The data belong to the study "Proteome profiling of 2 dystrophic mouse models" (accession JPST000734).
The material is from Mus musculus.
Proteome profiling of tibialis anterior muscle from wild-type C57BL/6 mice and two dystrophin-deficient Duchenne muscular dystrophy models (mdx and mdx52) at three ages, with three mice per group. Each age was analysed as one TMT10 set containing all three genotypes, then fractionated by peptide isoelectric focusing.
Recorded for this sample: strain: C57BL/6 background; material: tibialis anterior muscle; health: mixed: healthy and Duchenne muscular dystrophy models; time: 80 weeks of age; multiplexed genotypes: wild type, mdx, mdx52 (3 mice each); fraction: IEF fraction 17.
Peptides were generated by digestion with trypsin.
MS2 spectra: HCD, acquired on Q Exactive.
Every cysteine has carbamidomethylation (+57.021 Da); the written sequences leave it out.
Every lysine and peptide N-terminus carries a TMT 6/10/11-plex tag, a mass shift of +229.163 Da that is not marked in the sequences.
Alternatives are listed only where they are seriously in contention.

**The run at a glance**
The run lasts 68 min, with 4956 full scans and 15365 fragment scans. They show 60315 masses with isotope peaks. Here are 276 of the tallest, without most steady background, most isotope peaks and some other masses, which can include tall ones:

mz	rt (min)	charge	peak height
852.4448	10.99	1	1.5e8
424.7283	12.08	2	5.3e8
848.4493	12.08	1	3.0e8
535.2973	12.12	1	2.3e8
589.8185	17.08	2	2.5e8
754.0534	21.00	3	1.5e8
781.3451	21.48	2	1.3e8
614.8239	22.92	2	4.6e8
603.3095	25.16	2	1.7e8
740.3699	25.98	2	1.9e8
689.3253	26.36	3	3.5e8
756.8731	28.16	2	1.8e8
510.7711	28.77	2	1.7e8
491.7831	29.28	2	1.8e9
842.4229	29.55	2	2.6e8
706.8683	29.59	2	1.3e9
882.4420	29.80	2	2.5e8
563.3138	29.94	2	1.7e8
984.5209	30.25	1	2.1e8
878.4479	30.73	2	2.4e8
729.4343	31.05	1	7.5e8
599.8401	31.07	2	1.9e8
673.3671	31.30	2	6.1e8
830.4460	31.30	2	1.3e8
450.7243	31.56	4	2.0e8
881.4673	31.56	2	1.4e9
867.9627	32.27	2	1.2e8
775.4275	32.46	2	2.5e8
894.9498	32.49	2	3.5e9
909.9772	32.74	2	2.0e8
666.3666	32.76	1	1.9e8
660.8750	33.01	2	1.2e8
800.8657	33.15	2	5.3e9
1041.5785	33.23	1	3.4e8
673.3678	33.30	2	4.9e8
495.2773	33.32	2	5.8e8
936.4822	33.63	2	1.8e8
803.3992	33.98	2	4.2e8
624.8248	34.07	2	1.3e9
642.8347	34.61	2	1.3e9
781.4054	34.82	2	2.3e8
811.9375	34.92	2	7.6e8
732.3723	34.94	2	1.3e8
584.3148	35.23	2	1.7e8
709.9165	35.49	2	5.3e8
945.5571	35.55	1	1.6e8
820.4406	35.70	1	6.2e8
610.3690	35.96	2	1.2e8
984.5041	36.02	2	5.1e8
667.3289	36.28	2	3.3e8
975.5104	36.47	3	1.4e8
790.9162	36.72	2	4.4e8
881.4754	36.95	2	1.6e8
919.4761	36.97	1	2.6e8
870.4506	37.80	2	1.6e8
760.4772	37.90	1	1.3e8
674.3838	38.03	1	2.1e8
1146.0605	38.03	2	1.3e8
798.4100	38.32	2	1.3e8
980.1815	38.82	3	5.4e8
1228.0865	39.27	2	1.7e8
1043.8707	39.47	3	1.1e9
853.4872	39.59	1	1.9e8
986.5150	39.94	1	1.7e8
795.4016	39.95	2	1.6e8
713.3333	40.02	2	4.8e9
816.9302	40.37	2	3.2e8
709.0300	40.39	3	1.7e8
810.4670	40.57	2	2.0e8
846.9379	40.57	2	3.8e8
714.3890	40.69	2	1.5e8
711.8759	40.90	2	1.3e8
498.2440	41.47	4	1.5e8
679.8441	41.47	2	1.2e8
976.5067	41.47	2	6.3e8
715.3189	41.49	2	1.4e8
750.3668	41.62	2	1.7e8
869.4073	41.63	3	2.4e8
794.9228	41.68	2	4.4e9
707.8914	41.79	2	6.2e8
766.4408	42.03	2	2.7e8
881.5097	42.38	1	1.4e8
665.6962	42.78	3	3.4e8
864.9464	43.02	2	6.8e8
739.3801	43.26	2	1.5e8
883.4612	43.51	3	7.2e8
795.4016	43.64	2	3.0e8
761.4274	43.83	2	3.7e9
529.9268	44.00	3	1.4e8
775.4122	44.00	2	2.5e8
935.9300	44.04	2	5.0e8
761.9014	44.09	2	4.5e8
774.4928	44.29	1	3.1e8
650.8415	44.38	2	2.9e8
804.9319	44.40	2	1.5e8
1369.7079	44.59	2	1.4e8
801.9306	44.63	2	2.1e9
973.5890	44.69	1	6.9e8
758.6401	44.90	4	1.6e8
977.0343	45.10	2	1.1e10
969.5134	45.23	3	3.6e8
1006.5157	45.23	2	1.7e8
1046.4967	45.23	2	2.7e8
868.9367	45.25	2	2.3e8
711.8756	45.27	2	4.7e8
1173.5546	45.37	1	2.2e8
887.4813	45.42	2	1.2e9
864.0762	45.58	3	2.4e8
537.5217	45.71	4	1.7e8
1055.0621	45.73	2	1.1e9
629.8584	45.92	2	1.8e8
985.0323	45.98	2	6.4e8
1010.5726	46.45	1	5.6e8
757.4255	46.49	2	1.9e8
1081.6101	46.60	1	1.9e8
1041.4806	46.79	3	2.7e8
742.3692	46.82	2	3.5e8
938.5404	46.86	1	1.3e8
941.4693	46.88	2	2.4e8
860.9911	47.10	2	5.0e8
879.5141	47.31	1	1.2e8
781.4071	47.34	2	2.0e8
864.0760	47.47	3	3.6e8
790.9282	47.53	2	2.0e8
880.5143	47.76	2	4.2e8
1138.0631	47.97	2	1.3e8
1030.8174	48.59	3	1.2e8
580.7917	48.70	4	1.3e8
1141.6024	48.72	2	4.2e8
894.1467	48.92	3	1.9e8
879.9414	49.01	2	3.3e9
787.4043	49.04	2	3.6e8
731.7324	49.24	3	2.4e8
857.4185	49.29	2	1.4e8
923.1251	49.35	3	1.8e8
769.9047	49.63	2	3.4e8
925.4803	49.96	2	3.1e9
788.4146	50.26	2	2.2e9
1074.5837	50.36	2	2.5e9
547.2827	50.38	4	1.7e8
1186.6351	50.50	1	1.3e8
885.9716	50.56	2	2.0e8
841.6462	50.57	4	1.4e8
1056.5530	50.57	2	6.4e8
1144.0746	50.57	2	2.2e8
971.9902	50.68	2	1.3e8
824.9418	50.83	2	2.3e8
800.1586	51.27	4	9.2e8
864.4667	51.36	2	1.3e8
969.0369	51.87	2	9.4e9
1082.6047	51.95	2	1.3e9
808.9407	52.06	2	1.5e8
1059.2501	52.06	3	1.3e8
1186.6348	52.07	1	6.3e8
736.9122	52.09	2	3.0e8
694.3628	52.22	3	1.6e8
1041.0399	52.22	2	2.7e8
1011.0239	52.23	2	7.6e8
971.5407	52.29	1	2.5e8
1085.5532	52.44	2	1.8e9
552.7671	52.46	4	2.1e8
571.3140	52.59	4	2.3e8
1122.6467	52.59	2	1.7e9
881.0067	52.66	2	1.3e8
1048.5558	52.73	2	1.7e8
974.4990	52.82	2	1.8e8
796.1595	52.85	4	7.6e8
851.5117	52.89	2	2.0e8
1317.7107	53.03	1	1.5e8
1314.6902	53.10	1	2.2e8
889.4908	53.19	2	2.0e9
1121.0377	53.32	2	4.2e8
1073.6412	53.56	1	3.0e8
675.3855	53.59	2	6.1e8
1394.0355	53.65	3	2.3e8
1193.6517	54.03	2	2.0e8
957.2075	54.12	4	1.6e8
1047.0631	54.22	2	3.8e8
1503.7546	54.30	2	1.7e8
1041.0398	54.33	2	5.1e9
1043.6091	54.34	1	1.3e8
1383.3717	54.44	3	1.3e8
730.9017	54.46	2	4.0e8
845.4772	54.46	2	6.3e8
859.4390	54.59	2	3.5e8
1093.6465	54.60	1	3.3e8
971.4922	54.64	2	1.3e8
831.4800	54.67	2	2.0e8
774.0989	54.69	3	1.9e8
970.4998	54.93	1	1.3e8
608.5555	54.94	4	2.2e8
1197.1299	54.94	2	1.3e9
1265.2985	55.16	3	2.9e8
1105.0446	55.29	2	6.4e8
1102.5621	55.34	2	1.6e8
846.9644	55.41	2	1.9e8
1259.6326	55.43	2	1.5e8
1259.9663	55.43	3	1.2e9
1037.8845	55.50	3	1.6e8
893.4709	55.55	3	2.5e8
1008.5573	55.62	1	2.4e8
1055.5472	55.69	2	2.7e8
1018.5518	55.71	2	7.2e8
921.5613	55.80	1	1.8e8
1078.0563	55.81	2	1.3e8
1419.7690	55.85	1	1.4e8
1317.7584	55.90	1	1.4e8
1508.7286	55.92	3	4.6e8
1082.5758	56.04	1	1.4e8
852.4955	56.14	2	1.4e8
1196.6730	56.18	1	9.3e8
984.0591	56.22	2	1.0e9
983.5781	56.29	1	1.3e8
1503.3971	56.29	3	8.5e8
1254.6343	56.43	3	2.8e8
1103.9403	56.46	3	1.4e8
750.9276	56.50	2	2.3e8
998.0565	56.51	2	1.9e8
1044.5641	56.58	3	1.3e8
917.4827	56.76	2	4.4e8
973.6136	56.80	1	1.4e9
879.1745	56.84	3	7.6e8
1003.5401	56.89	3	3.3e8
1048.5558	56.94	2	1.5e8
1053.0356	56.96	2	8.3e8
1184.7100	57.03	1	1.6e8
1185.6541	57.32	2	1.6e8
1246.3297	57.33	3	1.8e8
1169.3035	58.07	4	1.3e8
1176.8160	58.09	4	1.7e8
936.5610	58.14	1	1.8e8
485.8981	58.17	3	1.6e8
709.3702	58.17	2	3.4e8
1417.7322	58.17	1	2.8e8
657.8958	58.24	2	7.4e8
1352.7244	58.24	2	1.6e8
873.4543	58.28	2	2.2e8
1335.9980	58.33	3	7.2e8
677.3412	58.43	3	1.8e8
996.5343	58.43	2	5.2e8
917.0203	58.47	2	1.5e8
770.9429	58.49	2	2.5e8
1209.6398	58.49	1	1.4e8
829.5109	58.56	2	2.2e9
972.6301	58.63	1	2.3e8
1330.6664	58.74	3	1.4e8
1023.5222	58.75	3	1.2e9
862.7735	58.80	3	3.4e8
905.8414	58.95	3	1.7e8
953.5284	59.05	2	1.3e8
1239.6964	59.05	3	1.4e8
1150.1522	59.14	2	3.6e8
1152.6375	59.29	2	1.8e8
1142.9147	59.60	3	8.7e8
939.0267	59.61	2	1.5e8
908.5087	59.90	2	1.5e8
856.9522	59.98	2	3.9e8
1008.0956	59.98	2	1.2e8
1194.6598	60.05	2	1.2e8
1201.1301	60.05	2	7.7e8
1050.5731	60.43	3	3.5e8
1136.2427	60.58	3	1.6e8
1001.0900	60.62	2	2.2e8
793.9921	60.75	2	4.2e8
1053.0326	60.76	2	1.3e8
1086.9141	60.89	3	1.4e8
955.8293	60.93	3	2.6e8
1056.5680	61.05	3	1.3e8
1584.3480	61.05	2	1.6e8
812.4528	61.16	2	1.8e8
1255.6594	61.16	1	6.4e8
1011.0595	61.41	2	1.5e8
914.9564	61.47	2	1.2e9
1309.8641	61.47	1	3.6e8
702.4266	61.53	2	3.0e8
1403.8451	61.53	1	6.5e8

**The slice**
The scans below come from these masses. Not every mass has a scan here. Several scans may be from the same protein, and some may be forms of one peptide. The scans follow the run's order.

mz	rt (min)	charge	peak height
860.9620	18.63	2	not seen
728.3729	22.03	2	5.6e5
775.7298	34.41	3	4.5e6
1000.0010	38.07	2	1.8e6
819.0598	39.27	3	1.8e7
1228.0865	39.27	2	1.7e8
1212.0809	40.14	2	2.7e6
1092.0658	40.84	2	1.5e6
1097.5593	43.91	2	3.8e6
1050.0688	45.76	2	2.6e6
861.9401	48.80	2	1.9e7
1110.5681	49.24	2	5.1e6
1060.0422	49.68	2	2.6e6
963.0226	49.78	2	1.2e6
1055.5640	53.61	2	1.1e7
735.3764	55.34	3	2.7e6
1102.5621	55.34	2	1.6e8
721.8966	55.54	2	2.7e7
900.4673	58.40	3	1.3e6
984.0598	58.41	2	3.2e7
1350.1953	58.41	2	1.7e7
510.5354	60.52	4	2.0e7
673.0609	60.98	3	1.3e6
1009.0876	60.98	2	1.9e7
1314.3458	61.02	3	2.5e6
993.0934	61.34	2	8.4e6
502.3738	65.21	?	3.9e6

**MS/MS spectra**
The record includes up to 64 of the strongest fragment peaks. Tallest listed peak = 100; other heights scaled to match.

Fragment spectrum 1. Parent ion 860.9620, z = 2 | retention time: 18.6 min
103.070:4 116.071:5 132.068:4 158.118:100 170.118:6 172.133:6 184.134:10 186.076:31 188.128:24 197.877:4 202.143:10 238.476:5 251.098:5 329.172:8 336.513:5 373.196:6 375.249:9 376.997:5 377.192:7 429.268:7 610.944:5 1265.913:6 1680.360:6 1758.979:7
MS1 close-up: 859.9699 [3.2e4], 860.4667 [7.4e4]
Best match: none found

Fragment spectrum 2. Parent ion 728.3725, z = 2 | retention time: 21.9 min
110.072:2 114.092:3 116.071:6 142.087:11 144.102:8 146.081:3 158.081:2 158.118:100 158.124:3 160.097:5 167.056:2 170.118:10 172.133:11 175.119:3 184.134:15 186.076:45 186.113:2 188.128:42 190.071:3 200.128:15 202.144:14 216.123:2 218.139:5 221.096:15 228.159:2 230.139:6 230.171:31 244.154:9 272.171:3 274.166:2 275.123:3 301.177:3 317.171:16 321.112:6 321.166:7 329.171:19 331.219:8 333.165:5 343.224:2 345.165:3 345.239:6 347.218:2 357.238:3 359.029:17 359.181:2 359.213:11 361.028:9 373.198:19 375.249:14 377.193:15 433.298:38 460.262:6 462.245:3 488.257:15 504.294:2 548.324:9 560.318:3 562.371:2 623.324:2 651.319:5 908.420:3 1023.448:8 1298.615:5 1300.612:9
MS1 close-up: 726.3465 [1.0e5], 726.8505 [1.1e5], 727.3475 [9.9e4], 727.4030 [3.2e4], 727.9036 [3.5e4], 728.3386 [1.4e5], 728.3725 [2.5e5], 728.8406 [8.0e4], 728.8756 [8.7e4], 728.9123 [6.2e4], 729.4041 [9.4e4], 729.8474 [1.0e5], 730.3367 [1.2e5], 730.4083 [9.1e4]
Best match: EEYQEDGK [0.98]
Protein: Anoctamin-10 (Ano10, Q8BH79)
Peaks accounted for:
230.171 → tag ion
331.219 → a1
359.213 → b1
433.298 → y2
460.262 → a2
488.257 → b2
548.324 → y3
623.324 → a3
651.319 → b3
908.420 → b5
1023.448 → b6

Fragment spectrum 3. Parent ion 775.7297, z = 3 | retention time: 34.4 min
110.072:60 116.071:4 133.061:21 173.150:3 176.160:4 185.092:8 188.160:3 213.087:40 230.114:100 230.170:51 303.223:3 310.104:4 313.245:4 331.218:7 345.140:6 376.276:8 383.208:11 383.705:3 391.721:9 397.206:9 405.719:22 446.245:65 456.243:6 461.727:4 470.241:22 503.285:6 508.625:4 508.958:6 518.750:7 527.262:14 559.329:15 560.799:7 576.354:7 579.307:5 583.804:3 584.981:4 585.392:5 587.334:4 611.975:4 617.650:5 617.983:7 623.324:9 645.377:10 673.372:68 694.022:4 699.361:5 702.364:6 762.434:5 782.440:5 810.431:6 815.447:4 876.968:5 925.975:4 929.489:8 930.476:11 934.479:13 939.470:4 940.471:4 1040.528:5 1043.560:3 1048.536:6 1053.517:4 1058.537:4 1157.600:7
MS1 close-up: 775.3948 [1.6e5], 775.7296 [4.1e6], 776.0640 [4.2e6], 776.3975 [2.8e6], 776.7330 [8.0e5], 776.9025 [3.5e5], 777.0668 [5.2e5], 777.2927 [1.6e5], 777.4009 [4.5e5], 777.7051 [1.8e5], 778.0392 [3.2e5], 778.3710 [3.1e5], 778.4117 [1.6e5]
Best match: TDLNHENLKGGDDLDPN [0.99]
Protein: Creatine kinase M-type (Ckm, P07310)
Peaks accounted for:
110.072 → immonium H
133.061 → y1
213.087 → y2-NH3
230.114 → y2
230.170 → tag ion
303.223 → a1
331.218 → b1
345.140 → y3
397.206 → b5-NH3 2+
405.719 → b5 2+
446.245 → b2
461.727 → b6-NH3 2+
470.241 → b6 2+
518.750 → b7-NH3 2+
527.262 → b7 2+
559.329 → b3
583.804 → b8 2+
585.392 → internal NLK
587.334 → internal KGGD
645.377 → a4
673.372 → b4
762.434 → b9 2+
782.440 → a5
810.431 → b5
876.968 → b12 2+
925.975 → b13-NH3 2+
934.479 → b13 2+
939.470 → b6
940.471 → y15 2+
1048.536 → b15 2+
1053.517 → b7

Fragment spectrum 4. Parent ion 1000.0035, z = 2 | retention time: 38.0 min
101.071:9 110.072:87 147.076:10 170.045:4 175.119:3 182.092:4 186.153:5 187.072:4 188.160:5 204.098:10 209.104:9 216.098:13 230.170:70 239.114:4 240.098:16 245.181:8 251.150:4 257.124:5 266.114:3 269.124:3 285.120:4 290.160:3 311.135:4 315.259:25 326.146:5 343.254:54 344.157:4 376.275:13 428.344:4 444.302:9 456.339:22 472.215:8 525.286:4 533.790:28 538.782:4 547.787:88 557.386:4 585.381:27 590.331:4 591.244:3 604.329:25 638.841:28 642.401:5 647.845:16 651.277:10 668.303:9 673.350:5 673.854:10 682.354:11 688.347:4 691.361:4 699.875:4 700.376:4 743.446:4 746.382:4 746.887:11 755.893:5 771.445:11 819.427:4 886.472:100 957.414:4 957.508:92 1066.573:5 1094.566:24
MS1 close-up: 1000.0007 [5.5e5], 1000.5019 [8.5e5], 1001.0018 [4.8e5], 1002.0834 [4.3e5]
Best match: LLEGEDAHLSSQQASGQ [0.99]
Protein: Keratin, type I cytoskeletal 16 (KRT16, P08779, Homo sapiens) (or a close relative), a common contaminant
Peaks accounted for:
101.071 → immonium Q
110.072 → immonium H
147.076 → y1
187.072 → y2-NH3
204.098 → y2
209.104 → internal AH
216.098 → internal SQ
230.170 → tag ion
251.150 → internal HL
257.124 → internal QQ
315.259 → a1
343.254 → b1
344.157 → y4-H2O
428.344 → a2
456.339 → b2
472.215 → y5-H2O
538.782 → b8-H2O 2+
547.787 → b8 2+
557.386 → a3
585.381 → b3
604.329 → b9 2+
638.841 → b10-H2O 2+
642.401 → b4
647.845 → b10 2+
682.354 → b11-H2O 2+
691.361 → b11 2+
743.446 → a5
746.382 → b12-H2O 2+
771.445 → b5
819.427 → b13 2+
886.472 → b6
957.508 → b7
1066.573 → a8
1094.566 → b8

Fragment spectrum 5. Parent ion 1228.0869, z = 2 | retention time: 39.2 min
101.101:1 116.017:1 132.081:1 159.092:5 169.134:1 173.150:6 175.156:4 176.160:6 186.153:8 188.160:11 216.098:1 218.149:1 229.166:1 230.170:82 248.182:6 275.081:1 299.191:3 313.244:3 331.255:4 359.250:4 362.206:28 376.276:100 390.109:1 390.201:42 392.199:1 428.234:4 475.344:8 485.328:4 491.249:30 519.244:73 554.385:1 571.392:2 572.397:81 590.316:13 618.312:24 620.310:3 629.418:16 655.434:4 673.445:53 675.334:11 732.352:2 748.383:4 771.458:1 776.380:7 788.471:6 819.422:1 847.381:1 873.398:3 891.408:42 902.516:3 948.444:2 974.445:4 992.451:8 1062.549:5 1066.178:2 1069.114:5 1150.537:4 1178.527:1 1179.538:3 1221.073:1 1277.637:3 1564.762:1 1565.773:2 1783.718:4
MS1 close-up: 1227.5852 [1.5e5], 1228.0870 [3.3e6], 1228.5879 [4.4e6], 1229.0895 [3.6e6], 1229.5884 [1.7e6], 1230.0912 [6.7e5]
Best match: CEVGTDTWSQCNDTPVK [0.99]
Protein: Myomesin-1 (Myom1, Q62234)
Peaks accounted for:
159.092 → immonium W
216.098 → internal SQ
230.170 → tag ion
275.081 → internal CN
359.250 → y1-NH3
362.206 → a1
376.276 → y1
390.109 → internal CND
390.201 → b1
475.344 → y2
491.249 → a2
519.244 → b2
554.385 → y3-H2O
572.397 → y3
590.316 → a3
618.312 → b3
655.434 → y4-H2O
673.445 → y4
675.334 → b4
748.383 → a5
776.380 → b5
788.471 → y5
873.398 → b6-H2O
891.408 → b6
902.516 → y6
974.445 → b7-H2O
992.451 → b7
1062.549 → y7
1150.537 → a8
1178.527 → b8
1277.637 → y9
1564.762 → y11
1565.773 → y11 isotope

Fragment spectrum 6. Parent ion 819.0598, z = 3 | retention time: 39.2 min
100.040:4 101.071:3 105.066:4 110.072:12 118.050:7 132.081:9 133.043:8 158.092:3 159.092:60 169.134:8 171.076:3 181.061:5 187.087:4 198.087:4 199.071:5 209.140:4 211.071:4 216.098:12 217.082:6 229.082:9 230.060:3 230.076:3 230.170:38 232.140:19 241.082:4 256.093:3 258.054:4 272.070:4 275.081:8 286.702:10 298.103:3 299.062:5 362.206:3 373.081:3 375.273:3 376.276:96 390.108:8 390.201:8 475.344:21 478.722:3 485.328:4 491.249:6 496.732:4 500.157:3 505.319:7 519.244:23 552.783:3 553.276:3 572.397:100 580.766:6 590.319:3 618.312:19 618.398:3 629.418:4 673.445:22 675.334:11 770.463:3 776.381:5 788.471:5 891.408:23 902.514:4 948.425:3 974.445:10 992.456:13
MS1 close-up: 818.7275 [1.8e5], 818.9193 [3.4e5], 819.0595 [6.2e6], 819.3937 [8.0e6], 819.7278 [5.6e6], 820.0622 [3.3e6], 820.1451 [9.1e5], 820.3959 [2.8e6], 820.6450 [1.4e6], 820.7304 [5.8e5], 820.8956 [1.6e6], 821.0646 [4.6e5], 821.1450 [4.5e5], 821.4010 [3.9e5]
Same neutral mass as scan 5, at another charge and at about the same time. Shared peaks include that scan's b6, b7, y1, y2, y3, y4, y5 and y6.
Best match: CEVGTDTWSQCNDTPVK [0.99]
Protein: Myomesin-1 (Myom1, Q62234)
Peaks accounted for:
101.071 → immonium Q
133.043 → immonium C(cam)
159.092 → immonium W
198.087 → internal SQ-H2O
199.071 → internal TD-H2O
216.098 → internal SQ
217.082 → internal TD
230.076 → internal ND
230.170 → tag ion
275.081 → internal CN
286.702 → y3 2+
362.206 → a1
376.276 → y1
390.108 → internal CND
390.201 → b1
475.344 → y2
491.249 → a2
519.244 → b2
572.397 → y3
590.319 → a3
618.312 → b3
673.445 → y4
675.334 → b4
770.463 → y5-H2O
776.381 → b5
788.471 → y5
891.408 → b6
902.514 → y6
974.445 → b7-H2O
992.456 → b7

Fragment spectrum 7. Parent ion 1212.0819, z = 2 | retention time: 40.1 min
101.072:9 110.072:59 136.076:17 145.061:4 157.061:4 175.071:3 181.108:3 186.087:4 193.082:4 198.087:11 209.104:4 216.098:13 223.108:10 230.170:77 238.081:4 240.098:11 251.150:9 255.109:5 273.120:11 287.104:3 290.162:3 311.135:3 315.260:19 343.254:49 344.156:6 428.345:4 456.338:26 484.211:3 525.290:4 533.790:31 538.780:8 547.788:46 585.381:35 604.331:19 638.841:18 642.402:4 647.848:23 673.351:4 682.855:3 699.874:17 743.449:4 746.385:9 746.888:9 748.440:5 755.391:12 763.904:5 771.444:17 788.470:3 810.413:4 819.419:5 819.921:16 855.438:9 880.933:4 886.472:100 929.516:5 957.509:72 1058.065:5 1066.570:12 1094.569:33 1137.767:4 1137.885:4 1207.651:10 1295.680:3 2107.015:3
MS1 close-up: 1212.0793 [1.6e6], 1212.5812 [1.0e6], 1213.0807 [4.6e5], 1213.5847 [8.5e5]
Relative to scan 4, the neutral mass is about 424.16 Da heavier. Recurring here: that scan's b3, b4, b5, b6, b7, b8, b10 2+ and b13 2+.
Best match: LLEGEDAHLSSQQASGQSYSS [0.99]
Protein: Keratin, type I cytoskeletal 16 (KRT16, P08779, Homo sapiens) (or a close relative), a common contaminant
Peaks accounted for:
101.072 → immonium Q
110.072 → immonium H
136.076 → immonium Y
145.061 → internal SG
175.071 → y2-H2O
181.108 → internal AH-CO
186.087 → internal GQ
193.082 → y2
198.087 → internal SQ-H2O
209.104 → internal AH
216.098 → internal SQ
230.170 → tag ion
251.150 → internal HL
255.109 → internal SGQ-H2O
273.120 → internal SGQ
315.260 → a1
343.254 → b1
344.156 → internal SQQ
428.345 → a2
456.338 → b2
585.381 → b3
638.841 → b10-H2O 2+
642.402 → b4
647.848 → b10 2+
743.449 → a5
746.385 → b12-H2O 2+
746.888 → b12-H2O 2+ isotope
755.391 → b12 2+
771.444 → b5
810.413 → b13-H2O 2+
819.419 → b13 2+
886.472 → b6
929.516 → a7
957.509 → b7
1066.570 → a8
1094.569 → b8
1207.651 → b9

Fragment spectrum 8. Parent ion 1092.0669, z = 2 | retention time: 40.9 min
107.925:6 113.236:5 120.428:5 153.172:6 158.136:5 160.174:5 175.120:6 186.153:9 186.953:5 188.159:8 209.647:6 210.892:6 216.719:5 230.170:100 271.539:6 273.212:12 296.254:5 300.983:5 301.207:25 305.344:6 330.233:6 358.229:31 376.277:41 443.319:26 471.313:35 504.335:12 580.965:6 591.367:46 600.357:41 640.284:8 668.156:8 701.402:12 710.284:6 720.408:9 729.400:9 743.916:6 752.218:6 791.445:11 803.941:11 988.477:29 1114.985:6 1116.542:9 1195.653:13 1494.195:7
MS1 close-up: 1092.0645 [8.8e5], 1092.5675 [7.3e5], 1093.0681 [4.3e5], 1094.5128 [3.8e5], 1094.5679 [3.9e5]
Best match: AGLEQ(+0.98)GSDAGYLAESQK [0.99]
Protein: Trifunctional enzyme subunit alpha, mitochondrial (Hadha, Q8BMS1)
Peaks accounted for:
230.170 → tag ion
273.212 → a1
301.207 → b1
330.233 → a2
358.229 → b2
376.277 → y1
443.319 → a3
471.313 → b3
504.335 → y2
591.367 → y3
600.357 → b4
701.402 → a5
720.408 → y4
729.400 → b5
791.445 → y5
988.477 → b8
1116.542 → b10
1195.653 → y9

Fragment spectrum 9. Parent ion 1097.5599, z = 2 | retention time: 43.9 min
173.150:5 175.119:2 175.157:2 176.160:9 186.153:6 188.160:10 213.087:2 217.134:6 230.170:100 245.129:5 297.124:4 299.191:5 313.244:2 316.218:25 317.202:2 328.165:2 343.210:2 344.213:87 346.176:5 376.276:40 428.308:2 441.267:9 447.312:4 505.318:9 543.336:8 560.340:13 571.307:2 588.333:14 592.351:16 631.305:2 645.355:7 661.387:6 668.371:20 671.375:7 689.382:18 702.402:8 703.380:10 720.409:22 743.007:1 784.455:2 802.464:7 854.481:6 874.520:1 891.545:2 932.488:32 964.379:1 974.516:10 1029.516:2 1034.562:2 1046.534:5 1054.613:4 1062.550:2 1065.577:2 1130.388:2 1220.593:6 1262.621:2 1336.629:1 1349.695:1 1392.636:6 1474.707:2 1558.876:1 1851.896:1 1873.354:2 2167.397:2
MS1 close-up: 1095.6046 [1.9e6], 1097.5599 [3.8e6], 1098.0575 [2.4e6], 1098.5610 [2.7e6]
Best match: NPFTLGDSSNPDQSEK [0.99]
Protein: Zinc finger protein ZPR1 (Zpr1, Q62384)
Peaks accounted for:
213.087 → internal PD
217.134 → internal PF-CO
230.170 → tag ion
245.129 → internal PF
316.218 → a1
328.165 → internal PFT-H2O
344.213 → b1
346.176 → internal PFT
376.276 → y1
441.267 → b2
505.318 → y2
560.340 → a3
571.307 → b3-NH3
588.333 → b3
592.351 → y3
631.305 → internal PFTLGD
661.387 → a4
671.375 → b4-H2O
689.382 → b4
702.402 → y4-H2O
703.380 → y4-NH3
720.409 → y4
784.455 → b5-H2O
802.464 → b5
932.488 → y6
974.516 → b7
1029.516 → y7-NH3
1046.534 → y7
1220.593 → y9
1262.621 → b10
1392.636 → y11
1474.707 → b12

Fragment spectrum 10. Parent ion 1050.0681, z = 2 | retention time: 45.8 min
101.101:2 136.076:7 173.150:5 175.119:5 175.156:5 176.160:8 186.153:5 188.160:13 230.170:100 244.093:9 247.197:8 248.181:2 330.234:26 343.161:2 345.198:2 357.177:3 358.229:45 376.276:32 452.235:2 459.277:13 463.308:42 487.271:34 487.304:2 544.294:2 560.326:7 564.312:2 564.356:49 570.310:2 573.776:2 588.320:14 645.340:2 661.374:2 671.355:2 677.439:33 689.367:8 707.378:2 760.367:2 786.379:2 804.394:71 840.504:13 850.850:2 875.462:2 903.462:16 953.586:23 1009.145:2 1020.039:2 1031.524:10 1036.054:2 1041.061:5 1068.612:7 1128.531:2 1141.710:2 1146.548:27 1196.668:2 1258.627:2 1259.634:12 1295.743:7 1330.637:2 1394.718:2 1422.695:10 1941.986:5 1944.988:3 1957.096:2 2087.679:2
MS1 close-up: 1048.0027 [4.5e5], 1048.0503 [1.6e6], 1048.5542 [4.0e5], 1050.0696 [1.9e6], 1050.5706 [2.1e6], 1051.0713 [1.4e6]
Best match: QETTDVQDLYITSK [0.99]
Protein: Microtubule-actin cross-linking factor 1, isoforms 1/2/3/4 (Macf1, Q9QXZ0)
Peaks accounted for:
136.076 → immonium Y
230.170 → tag ion
244.093 → internal QD
330.234 → a1
343.161 → internal DVQ
357.177 → internal QDL
358.229 → b1
376.276 → y1
459.277 → a2
463.308 → y2
487.271 → b2
560.326 → a3
564.356 → y3
570.310 → b3-H2O
588.320 → b3
661.374 → a4
671.355 → b4-H2O
677.439 → y4
689.367 → b4
786.379 → b5-H2O
804.394 → b5
840.504 → y5
875.462 → a6
903.462 → b6
953.586 → y6
1031.524 → b7
1041.061 → precursor-H2O 2+
1068.612 → y7
1128.531 → b8-H2O
1146.548 → b8
1196.668 → y8
1259.634 → b9
1295.743 → y9
1422.695 → b10

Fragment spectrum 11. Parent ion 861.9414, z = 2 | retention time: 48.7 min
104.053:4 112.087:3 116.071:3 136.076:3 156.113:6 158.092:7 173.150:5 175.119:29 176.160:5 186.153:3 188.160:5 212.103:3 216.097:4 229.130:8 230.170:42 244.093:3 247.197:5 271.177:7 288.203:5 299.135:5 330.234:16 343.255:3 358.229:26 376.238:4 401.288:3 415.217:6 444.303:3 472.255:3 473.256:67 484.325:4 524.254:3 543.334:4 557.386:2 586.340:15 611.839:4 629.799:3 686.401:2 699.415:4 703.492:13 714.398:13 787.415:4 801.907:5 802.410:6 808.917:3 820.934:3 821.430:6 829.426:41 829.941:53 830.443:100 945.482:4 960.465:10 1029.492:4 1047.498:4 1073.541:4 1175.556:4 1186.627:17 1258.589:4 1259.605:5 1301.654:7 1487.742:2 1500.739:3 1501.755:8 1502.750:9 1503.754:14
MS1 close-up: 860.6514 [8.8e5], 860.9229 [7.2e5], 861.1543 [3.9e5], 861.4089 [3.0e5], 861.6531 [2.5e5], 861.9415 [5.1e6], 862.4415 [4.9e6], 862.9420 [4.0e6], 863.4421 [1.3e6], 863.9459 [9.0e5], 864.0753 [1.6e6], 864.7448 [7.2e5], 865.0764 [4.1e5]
Best match: QDLQDMSQM(+15.99)ILR [0.99]
Protein: Protein-arginine deiminase type-2 (Padi2, Q08642)
Peaks accounted for:
104.053 → immonium M
112.087 → immonium R-NH3
158.092 → y1-NH3
175.119 → y1
230.170 → tag ion
271.177 → y2-NH3
288.203 → y2
330.234 → a1
358.229 → b1
401.288 → y3
473.256 → b2
484.325 → y4-CH4SO
586.340 → b3
686.401 → a4
699.415 → y6-CH4SO
714.398 → b4
829.426 → b5
829.941 → precursor-CH4SO 2+
830.443 → precursor-CH4SO 2+ isotope
945.482 → y8-CH4SO
960.465 → b6
1029.492 → b7-H2O
1047.498 → b7
1073.541 → y9-CH4SO
1175.556 → b8
1186.627 → y10-CH4SO
1258.589 → b9-CH4SO
1301.654 → y11-CH4SO

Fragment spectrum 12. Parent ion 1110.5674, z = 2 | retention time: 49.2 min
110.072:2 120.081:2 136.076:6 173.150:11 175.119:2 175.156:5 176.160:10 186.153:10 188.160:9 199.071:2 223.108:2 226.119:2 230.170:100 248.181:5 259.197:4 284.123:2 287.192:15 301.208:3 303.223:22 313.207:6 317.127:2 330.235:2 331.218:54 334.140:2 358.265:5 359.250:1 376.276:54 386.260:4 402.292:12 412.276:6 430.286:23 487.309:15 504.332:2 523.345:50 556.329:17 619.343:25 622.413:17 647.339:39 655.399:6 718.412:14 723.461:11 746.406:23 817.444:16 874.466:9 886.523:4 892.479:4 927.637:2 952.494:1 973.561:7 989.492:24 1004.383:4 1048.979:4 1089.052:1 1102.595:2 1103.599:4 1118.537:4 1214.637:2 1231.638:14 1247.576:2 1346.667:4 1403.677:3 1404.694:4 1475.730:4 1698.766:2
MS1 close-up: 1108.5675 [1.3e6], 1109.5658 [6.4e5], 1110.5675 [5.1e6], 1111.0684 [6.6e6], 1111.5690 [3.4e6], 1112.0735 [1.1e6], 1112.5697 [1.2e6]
Best match: TVGCVAGDEESYTVFK [0.99]
Protein: Creatine kinase M-type (Ckm, P07310)
Peaks accounted for:
120.081 → immonium F
136.076 → immonium Y
230.170 → tag ion
303.223 → a1
317.127 → internal VGC
331.218 → b1
358.265 → y1-H2O
359.250 → y1-NH3
376.276 → y1
402.292 → a2
412.276 → b2-H2O
430.286 → b2
487.309 → b3
523.345 → y2
619.343 → a4
622.413 → y3
647.339 → b4
718.412 → a5
723.461 → y4
746.406 → b5
817.444 → b6
874.466 → b7
886.523 → y5
973.561 → y6
989.492 → b8
1102.595 → y7
1118.537 → b9
1231.638 → y8
1247.576 → b10
1346.667 → y9
1403.677 → y10

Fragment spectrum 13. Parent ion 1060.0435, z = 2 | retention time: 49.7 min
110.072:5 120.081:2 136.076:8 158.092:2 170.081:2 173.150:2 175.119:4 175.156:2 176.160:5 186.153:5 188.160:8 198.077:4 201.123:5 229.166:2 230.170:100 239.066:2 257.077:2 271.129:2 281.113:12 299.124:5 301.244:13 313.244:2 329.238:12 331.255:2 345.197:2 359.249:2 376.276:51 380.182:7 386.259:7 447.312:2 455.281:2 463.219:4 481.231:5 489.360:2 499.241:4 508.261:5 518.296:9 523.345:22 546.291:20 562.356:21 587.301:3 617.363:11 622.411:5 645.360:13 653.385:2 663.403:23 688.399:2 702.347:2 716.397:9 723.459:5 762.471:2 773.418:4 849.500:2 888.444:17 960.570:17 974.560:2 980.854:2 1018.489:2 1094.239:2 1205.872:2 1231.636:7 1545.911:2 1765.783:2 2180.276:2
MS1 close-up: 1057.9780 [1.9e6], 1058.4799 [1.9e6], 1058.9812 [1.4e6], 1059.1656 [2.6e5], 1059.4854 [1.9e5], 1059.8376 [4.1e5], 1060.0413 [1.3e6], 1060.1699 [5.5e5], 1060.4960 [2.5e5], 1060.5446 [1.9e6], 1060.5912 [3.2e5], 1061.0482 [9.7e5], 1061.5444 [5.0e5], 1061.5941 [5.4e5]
Compared with scan 12, the neutral mass is about 101.05 Da lighter. Recurring here: scan 12's y1, y2, y3, y4 and y8. Moved by the same mass: that scan's b2 to 329.238 (b1 here), b3 to 386.259 (b2 here), b4 to 546.291 (b3 here), b5 to 645.360 (b4 here), b6 to 716.397 (b5 here).
Best match: VGCVAGDEESYTVFK [0.99]
Protein: Creatine kinase M-type (Ckm, P07310)
Peaks accounted for:
120.081 → immonium F
136.076 → immonium Y
201.123 → internal TV
230.170 → tag ion
301.244 → a1
329.238 → b1
359.249 → y1-NH3
376.276 → y1
386.259 → b2
518.296 → a3
523.345 → y2
546.291 → b3
617.363 → a4
622.411 → y3
645.360 → b4
688.399 → a5
702.347 → y10 2+
716.397 → b5
723.459 → y4
773.418 → b6
888.444 → b7
1231.636 → y8

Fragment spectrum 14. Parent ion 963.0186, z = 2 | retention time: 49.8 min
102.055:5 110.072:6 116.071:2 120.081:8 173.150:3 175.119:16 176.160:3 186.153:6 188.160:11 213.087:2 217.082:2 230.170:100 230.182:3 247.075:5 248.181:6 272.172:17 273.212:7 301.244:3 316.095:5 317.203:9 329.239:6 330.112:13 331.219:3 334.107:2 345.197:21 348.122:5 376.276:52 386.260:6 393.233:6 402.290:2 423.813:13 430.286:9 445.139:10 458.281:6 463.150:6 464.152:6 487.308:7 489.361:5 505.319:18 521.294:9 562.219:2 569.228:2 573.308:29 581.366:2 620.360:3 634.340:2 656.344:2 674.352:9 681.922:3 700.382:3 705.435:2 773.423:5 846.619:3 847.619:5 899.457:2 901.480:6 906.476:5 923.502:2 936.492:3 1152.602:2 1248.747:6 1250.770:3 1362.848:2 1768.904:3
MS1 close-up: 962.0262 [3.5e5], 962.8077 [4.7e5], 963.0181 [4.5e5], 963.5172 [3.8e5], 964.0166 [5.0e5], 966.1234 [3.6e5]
Best match: DLDTVQTW(+31.99)SLEK [0.90]
Protein: Microtubule-actin cross-linking factor 1, isoforms 1/2/3/4 (Macf1, Q9QXZ0)
Peaks accounted for:
102.055 → immonium E
230.170 → tag ion
317.203 → a1
345.197 → b1
376.276 → y1
430.286 → a2
458.281 → b2
487.308 → y2-H2O
505.319 → y2
573.308 → b3
656.344 → b4-H2O
674.352 → b4
705.435 → y4
773.423 → b5
901.480 → b6
906.476 → y5-NH3
923.502 → y5
1152.602 → y7

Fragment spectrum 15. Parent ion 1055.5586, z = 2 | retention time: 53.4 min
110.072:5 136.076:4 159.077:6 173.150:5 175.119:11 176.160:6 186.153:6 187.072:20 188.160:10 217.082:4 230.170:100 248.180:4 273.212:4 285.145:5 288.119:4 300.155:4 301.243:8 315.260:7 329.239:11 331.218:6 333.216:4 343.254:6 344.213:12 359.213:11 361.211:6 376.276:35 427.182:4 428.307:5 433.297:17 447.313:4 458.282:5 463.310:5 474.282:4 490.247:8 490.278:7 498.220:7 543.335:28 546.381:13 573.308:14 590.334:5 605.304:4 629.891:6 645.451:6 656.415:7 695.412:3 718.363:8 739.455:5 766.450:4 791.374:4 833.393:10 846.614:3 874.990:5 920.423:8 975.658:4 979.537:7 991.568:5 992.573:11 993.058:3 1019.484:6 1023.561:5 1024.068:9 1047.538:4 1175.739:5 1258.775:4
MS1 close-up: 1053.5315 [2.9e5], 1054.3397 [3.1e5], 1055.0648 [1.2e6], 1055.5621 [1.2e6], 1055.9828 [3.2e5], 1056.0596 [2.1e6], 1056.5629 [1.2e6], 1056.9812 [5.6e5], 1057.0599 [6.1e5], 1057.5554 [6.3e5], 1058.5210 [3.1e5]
Best match: EVDW(+31.99)EVEM(+15.99)AVVIGK [0.90]
Protein: Oxaloacetate tautomerase Fahd2a, mitochondrial (Fahd2a, Q3TC72)
Peaks accounted for:
230.170 → tag ion
331.218 → a1
359.213 → b1
376.276 → y1
433.297 → y2
458.282 → b2
546.381 → y3
573.308 → b3
645.451 → y4
791.374 → b4
920.423 → b5
1019.484 → b6
1023.561 → precursor-CH4SO 2+
1024.068 → precursor-CH4SO 2+ isotope

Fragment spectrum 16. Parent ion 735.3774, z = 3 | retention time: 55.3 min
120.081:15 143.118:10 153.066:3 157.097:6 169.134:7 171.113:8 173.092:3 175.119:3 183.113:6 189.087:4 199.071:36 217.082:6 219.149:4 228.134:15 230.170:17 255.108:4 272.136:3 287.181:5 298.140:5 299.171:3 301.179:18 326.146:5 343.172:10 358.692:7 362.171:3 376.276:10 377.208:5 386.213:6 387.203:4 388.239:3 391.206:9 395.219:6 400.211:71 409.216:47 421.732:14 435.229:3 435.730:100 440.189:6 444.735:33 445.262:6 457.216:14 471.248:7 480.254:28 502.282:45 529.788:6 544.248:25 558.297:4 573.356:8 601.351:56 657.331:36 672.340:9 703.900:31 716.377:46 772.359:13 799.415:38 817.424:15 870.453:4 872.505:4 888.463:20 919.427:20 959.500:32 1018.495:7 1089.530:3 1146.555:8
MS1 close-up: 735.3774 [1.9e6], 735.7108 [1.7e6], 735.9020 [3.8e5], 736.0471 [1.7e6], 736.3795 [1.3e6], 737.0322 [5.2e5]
Best match: GTGGVDTAAVGAVFDISNAD(-18.01)R [0.90]
Protein: Creatine kinase M-type (Ckm, P07310)
Peaks accounted for:
120.081 → immonium F
143.118 → internal AV-CO
157.097 → internal GV
171.113 → internal AV
173.092 → internal TA
175.119 → y1
189.087 → internal DT-CO
199.071 → internal DT-H2O
217.082 → internal DT
228.134 → internal AVG
230.170 → tag ion
255.108 → y2-NH3
272.136 → y2
299.171 → internal AAVG
326.146 → y3-NH3
343.172 → y3
362.171 → internal VFD
388.239 → b2
440.189 → y4-NH3
445.262 → b3
457.216 → y4
502.282 → b4
544.248 → y5
573.356 → a5
601.351 → b5
657.331 → y6
716.377 → b6
772.359 → y7
799.415 → b7-H2O
817.424 → b7
870.453 → b8-H2O
888.463 → b8
919.427 → y8
959.500 → b9
1018.495 → y9
1089.530 → y10
1146.555 → y11

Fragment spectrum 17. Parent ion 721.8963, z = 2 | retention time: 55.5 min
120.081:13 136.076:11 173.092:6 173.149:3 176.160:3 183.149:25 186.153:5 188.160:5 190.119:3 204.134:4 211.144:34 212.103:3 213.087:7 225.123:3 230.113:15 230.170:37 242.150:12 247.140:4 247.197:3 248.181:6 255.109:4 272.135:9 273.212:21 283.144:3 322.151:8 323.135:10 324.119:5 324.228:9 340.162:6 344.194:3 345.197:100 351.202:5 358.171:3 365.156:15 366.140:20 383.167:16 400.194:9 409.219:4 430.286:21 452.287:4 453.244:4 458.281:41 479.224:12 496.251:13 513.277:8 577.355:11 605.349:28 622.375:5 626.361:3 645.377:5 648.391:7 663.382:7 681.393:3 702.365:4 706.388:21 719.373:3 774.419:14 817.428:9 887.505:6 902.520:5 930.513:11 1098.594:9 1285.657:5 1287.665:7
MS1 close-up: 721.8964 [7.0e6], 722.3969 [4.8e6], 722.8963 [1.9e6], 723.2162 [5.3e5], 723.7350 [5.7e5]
Best match: DLFDPIIQD(-18.01)R [0.85]
Protein: Creatine kinase M-type (Ckm, P07310)
Peaks accounted for:
120.081 → immonium F
183.149 → internal PI-CO
211.144 → internal PI
213.087 → internal DP
230.170 → tag ion
242.150 → internal IQ
255.109 → y2-NH3
272.135 → y2
324.228 → internal PII
345.197 → b1
383.167 → y3-NH3
400.194 → y3
430.286 → a2
452.287 → internal PIIQ
458.281 → b2
496.251 → y4-NH3
513.277 → y4
577.355 → a3
605.349 → b3
626.361 → y5
702.365 → b4-H2O
706.388 → y6-NH3
817.428 → b5
902.520 → a6
930.513 → b6
1098.594 → y9

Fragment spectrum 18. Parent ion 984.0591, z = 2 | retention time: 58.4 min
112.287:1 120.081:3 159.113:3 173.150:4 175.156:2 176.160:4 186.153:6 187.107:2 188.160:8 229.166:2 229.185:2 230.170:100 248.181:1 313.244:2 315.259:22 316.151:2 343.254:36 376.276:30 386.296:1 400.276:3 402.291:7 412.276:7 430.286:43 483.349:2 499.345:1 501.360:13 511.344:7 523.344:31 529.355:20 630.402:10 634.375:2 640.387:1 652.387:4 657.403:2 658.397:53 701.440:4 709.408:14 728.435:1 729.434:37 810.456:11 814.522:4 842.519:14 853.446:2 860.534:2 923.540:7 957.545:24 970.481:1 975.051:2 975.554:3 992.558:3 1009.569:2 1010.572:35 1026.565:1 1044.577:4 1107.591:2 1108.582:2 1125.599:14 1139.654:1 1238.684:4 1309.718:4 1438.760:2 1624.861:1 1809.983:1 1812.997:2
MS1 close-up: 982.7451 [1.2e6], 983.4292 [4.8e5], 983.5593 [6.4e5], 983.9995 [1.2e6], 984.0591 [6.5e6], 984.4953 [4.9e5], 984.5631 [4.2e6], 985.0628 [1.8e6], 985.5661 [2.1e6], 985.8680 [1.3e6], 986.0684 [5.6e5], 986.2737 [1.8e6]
Best match: LSVEALN(+0.98)SLTGEFK [0.99]
Protein: Creatine kinase M-type (Ckm, P07310)
Peaks accounted for:
120.081 → immonium F
159.113 → internal SV-CO
187.107 → internal SV
230.170 → tag ion
315.259 → a1
316.151 → internal SVE
343.254 → b1
376.276 → y1
402.291 → a2
412.276 → b2-H2O
430.286 → b2
501.360 → a3
511.344 → b3-H2O
523.344 → y2
529.355 → b3
630.402 → a4
634.375 → y3-H2O
640.387 → b4-H2O
652.387 → y3
658.397 → b4
701.440 → a5
709.408 → y4
729.434 → b5
810.456 → y5
814.522 → a6
842.519 → b6
923.540 → y6
957.545 → b7
975.051 → precursor-H2O 2+
975.554 → precursor-NH3 2+
992.558 → y7-H2O
1010.572 → y7
1026.565 → b8-H2O
1044.577 → b8
1107.591 → y8-H2O
1108.582 → y8-NH3
1125.599 → y8
1139.654 → b9-H2O
1238.684 → y9
1309.718 → y10
1438.760 → y11
1624.861 → y13

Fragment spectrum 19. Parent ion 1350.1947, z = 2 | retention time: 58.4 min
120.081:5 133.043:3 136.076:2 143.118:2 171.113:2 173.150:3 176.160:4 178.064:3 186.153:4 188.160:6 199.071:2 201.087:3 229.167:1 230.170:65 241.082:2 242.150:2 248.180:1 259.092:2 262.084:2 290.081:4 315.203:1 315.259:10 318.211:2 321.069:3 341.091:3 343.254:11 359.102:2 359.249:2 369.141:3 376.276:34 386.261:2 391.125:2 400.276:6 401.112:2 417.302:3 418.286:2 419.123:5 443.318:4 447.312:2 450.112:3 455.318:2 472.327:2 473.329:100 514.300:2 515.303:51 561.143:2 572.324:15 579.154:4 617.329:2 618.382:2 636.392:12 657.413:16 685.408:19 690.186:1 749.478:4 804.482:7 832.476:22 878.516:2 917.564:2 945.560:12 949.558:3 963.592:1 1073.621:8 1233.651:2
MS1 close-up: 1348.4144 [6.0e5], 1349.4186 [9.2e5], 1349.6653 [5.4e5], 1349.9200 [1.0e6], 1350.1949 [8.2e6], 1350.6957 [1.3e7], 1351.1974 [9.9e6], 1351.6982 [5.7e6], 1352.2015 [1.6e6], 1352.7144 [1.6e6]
Best match: LGDGLFLQCCEEVAELYPK [0.99]
Protein: Isocitrate dehydrogenase [NAD] subunit, mitochondrial (Idh3b, A0A668KL51)
Peaks accounted for:
120.081 → immonium F
133.043 → immonium C(cam)
136.076 → immonium Y
143.118 → internal GL-CO
171.113 → internal GL
201.087 → internal AE
230.170 → tag ion
241.082 → internal EE-H2O
242.150 → internal LQ
259.092 → internal EE
262.084 → internal CE-CO
290.081 → internal CE
315.259 → a1
321.069 → internal CC
343.254 → b1
359.249 → y1-NH3
376.276 → y1
400.276 → b2
401.112 → internal CEE-H2O
419.123 → internal CEE
450.112 → internal CCE
455.318 → y2-H2O
473.329 → y2
515.303 → b3
572.324 → b4
579.154 → internal CCEE
618.382 → y3-H2O
636.392 → y3
657.413 → a5
685.408 → b5
749.478 → y4
804.482 → a6
832.476 → b6
878.516 → y5
917.564 → a7
945.560 → b7
949.558 → y6
1073.621 → b8
1233.651 → b9

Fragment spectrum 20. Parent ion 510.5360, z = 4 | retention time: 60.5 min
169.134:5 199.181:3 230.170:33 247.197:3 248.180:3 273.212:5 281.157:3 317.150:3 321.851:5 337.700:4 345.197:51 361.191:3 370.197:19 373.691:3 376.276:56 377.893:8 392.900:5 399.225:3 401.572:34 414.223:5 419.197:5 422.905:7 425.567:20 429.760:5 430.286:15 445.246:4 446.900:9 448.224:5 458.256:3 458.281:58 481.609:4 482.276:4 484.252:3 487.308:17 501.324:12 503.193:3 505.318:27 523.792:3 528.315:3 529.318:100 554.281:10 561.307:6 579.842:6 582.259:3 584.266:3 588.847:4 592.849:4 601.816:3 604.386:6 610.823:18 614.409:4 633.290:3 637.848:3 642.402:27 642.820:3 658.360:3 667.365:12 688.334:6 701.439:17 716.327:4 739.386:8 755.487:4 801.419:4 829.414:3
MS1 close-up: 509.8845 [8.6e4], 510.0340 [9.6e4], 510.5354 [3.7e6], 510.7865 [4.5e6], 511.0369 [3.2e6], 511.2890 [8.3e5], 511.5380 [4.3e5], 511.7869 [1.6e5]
Best match: DLAILLGM(+15.99)LDPVEK with a calcium ion in place of two protons (+37.947 Da); the site is not settled [0.90]
Protein: Peroxiredoxin-6 (Prdx6, O08709)
Peaks accounted for:
230.170 → tag ion
345.197 → b1
376.276 → y1
419.197 → y5-NH3 2+
430.286 → a2
458.281 → b2
484.252 → y6 2+
487.308 → y2-H2O
501.324 → a3
505.318 → y2
529.318 → b3
604.386 → y3
610.823 → y9-CH4SO 2+
614.409 → a4
642.402 → b4
642.820 → y9 2+
701.439 → y4
755.487 → b5

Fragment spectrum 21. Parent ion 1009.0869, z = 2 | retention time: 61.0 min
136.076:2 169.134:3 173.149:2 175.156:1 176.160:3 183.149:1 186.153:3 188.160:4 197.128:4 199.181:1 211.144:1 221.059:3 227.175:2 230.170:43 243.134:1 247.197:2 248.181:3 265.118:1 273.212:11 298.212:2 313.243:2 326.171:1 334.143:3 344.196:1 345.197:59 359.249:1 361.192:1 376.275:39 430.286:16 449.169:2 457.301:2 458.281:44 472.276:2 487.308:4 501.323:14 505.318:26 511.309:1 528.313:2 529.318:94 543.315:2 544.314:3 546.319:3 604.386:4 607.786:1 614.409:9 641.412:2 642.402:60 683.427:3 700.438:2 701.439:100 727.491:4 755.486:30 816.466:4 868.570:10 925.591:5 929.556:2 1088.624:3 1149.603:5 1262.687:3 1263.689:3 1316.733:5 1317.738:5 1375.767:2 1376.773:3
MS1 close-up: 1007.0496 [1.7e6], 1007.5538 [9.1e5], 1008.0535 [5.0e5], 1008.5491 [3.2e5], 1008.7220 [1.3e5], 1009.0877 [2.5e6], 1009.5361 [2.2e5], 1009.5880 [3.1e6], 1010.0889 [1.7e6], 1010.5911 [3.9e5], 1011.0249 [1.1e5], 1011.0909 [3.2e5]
Against scan 20, the neutral mass is about 21.96 Da lighter. The peaks in common include scan 20's b2, b3, b4, b5, y1, y2, y3 and y4.
Best match: DLAILLGM(+31.99)LDPVEK [0.90]
Protein: Peroxiredoxin-6 (Prdx6, O08709)
Peaks accounted for:
169.134 → internal PV-CO
197.128 → internal PV
199.181 → internal IL-CO
221.059 → internal GM(+31.99)
227.175 → internal IL
230.170 → tag ion
298.212 → internal LAI
326.171 → internal LDP
334.143 → internal LGM(+31.99)
345.197 → b1
359.249 → y1-NH3
376.275 → y1
430.286 → a2
449.169 → internal GM(+31.99)LD
458.281 → b2
487.308 → y2-H2O
501.323 → a3
505.318 → y2
511.309 → b3-H2O
529.318 → b3
604.386 → y3
614.409 → a4
642.402 → b4
683.427 → y4-H2O
701.439 → y4
727.491 → a5
755.486 → b5
816.466 → y5
868.570 → b6
925.591 → b7
929.556 → y6
1088.624 → b8
1149.603 → y8
1262.687 → y9
1263.689 → y9 isotope
1316.733 → b10
1317.738 → b10 isotope
1375.767 → y10
1376.773 → y10 isotope

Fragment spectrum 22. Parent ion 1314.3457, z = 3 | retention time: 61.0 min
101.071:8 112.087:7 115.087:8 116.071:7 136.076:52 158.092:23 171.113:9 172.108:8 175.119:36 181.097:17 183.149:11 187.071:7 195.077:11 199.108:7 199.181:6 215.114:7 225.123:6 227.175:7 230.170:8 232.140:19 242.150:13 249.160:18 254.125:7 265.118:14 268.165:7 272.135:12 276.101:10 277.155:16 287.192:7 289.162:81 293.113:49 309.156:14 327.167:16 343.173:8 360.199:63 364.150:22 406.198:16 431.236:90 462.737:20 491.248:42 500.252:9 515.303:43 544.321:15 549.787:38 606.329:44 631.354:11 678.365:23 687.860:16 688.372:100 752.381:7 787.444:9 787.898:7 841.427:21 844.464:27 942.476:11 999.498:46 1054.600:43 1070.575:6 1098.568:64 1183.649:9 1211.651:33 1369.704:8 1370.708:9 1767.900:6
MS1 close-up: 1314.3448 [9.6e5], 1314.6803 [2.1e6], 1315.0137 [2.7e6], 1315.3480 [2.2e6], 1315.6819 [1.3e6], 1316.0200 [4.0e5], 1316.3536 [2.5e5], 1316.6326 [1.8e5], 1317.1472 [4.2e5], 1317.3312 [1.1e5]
Best match: GLDYYTGVIYEAVLLQM(+15.99)PTQAGEEPLGVGSIAAGGR [0.99]
Protein: Histidine--tRNA ligase, cytoplasmic (Hars1, Q61035)
Peaks accounted for:
101.071 → immonium Q
112.087 → immonium R-NH3
136.076 → immonium Y
158.092 → y1-NH3
171.113 → internal AV
175.119 → y1
181.097 → internal PT-H2O
187.071 → internal GE
199.108 → internal PT
199.181 → internal LL-CO
215.114 → y2-NH3
227.175 → internal LL
230.170 → tag ion
232.140 → y2
242.150 → internal LQ
249.160 → internal IY-CO
265.118 → internal YT
268.165 → internal PLG
272.135 → y3-NH3
276.101 → internal QM(+15.99)
277.155 → internal IY
287.192 → b1
289.162 → y3
293.113 → internal YE
309.156 → internal PTQ-H2O
327.167 → internal PTQ
343.173 → y4-NH3
360.199 → y4
364.150 → internal YEA
406.198 → internal IYE
431.236 → y5
515.303 → b3
544.321 → y6
631.354 → y7
678.365 → b4
688.372 → y8
787.444 → y9
841.427 → b5
844.464 → y10
942.476 → b6
999.498 → b7
1054.600 → y12
1070.575 → a8
1098.568 → b8
1183.649 → y13
1211.651 → b9
1369.704 → y15
1370.708 → y15 isotope

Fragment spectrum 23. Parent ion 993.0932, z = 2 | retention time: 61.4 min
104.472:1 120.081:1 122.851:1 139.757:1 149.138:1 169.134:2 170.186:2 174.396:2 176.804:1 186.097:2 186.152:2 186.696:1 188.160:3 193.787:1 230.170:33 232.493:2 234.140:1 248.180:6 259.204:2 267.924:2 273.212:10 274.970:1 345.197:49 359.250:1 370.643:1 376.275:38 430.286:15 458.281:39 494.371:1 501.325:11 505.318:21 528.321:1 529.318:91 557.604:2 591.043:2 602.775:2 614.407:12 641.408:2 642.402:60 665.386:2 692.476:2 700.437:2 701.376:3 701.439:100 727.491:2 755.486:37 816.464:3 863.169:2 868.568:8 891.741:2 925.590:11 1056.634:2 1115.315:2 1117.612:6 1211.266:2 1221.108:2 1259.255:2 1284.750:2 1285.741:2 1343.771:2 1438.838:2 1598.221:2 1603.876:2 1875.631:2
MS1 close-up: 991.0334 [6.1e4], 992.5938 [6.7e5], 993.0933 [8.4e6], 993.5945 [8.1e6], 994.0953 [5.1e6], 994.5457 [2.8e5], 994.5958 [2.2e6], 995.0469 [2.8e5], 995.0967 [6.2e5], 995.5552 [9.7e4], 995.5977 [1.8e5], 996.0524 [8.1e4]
Relative to scan 21, the neutral mass is about 31.99 Da lighter. Recurring here: scan 21's b4, b5, b6, b7, y1, y2, y4 and y5. Moved by the same mass: that scan's b8 to 1056.634, b10 to 1284.750, y8 to 1117.612, y10 to 1343.771.
Best match: DLAILLGMLDPVEK [0.99]
Protein: Peroxiredoxin-6 (Prdx6, O08709)
Peaks accounted for:
230.170 → tag ion
345.197 → b1
359.250 → y1-NH3
376.275 → y1
430.286 → a2
458.281 → b2
501.325 → a3
505.318 → y2
529.318 → b3
614.407 → a4
642.402 → b4
701.439 → y4
727.491 → a5
755.486 → b5
816.464 → y5
868.568 → b6
925.590 → b7
1056.634 → b8
1117.612 → y8
1284.750 → b10
1343.771 → y10

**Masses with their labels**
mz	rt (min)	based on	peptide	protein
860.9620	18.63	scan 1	unassigned	-
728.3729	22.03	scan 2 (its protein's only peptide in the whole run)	EEYQEDGK	Ano10 (rests on one peptide)
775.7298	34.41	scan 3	TDLNHENLKGGDDLDPN	Ckm
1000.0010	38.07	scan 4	LLEGEDAHLSSQQASGQ	KRT16 of Homo sapiens (or a close relative), a contaminant
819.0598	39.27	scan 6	CEVGTDTWSQCNDTPVK	Myom1
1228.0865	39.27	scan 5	CEVGTDTWSQCNDTPVK	Myom1
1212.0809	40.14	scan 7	LLEGEDAHLSSQQASGQSYSS	KRT16 of Homo sapiens (or a close relative), a contaminant
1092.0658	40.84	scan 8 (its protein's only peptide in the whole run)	AGLEQ(+0.98)GSDAGYLAESQK	Hadha (rests on one peptide)
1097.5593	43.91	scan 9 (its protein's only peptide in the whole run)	NPFTLGDSSNPDQSEK	Zpr1 (rests on one peptide)
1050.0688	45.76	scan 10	QETTDVQDLYITSK	Macf1
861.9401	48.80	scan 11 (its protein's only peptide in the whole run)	QDLQDMSQM(+15.99)ILR	Padi2 (rests on one peptide)
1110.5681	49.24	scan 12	TVGCVAGDEESYTVFK	Ckm
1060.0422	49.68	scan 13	VGCVAGDEESYTVFK	Ckm
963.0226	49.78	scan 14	DLDTVQTW(+31.99)SLEK	Macf1
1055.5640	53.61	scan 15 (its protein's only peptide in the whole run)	EVDW(+31.99)EVEM(+15.99)AVVIGK	Fahd2a (rests on one peptide)
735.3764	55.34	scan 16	GTGGVDTAAVGAVFDISNAD(-18.01)R	Ckm
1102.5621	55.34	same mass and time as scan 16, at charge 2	GTGGVDTAAVGAVFDISNAD(-18.01)R	Ckm
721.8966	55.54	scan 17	DLFDPIIQD(-18.01)R	Ckm
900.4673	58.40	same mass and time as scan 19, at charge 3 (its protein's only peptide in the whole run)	LGDGLFLQCCEEVAELYPK	Idh3b (rests on one peptide)
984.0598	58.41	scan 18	LSVEALN(+0.98)SLTGEFK	Ckm
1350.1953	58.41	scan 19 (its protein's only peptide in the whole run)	LGDGLFLQCCEEVAELYPK	Idh3b (rests on one peptide)
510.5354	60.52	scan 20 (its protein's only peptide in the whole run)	DLAILLGM(+15.99)LDPVEK + a calcium ion in place of two protons (+37.947 Da) (site open)	Prdx6 (rests on one peptide)
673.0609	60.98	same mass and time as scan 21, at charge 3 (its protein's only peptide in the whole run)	DLAILLGM(+31.99)LDPVEK	Prdx6 (rests on one peptide)
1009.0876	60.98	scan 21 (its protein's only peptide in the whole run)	DLAILLGM(+31.99)LDPVEK	Prdx6 (rests on one peptide)
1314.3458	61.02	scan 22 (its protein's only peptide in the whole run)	GLDYYTGVIYEAVLLQM(+15.99)PTQAGEEPLGVGSIAAGGR	Hars1 (rests on one peptide)
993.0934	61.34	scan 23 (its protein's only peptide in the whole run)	DLAILLGMLDPVEK	Prdx6 (rests on one peptide)
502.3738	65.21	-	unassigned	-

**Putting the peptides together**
- Scans 3, 12, 13, 16, 17 and 18: 6 peptides of Creatine kinase M-type (Ckm, P07310). These scans cover residues 71-96, 108-124, 157-170 and 321-341 of its 381 residues.
- Scans 4 and 7: 2 peptides of Keratin, type I cytoskeletal 16 (KRT16, P08779, Homo sapiens), a common contaminant. These scans cover residues 420-440 of its 473 residues.
- Scans 10 and 14: 2 peptides of Microtubule-actin cross-linking factor 1, isoforms 1/2/3/4 (Macf1, Q9QXZ0). These scans cover residues 966-977 and 3110-3123 of its 7354 residues.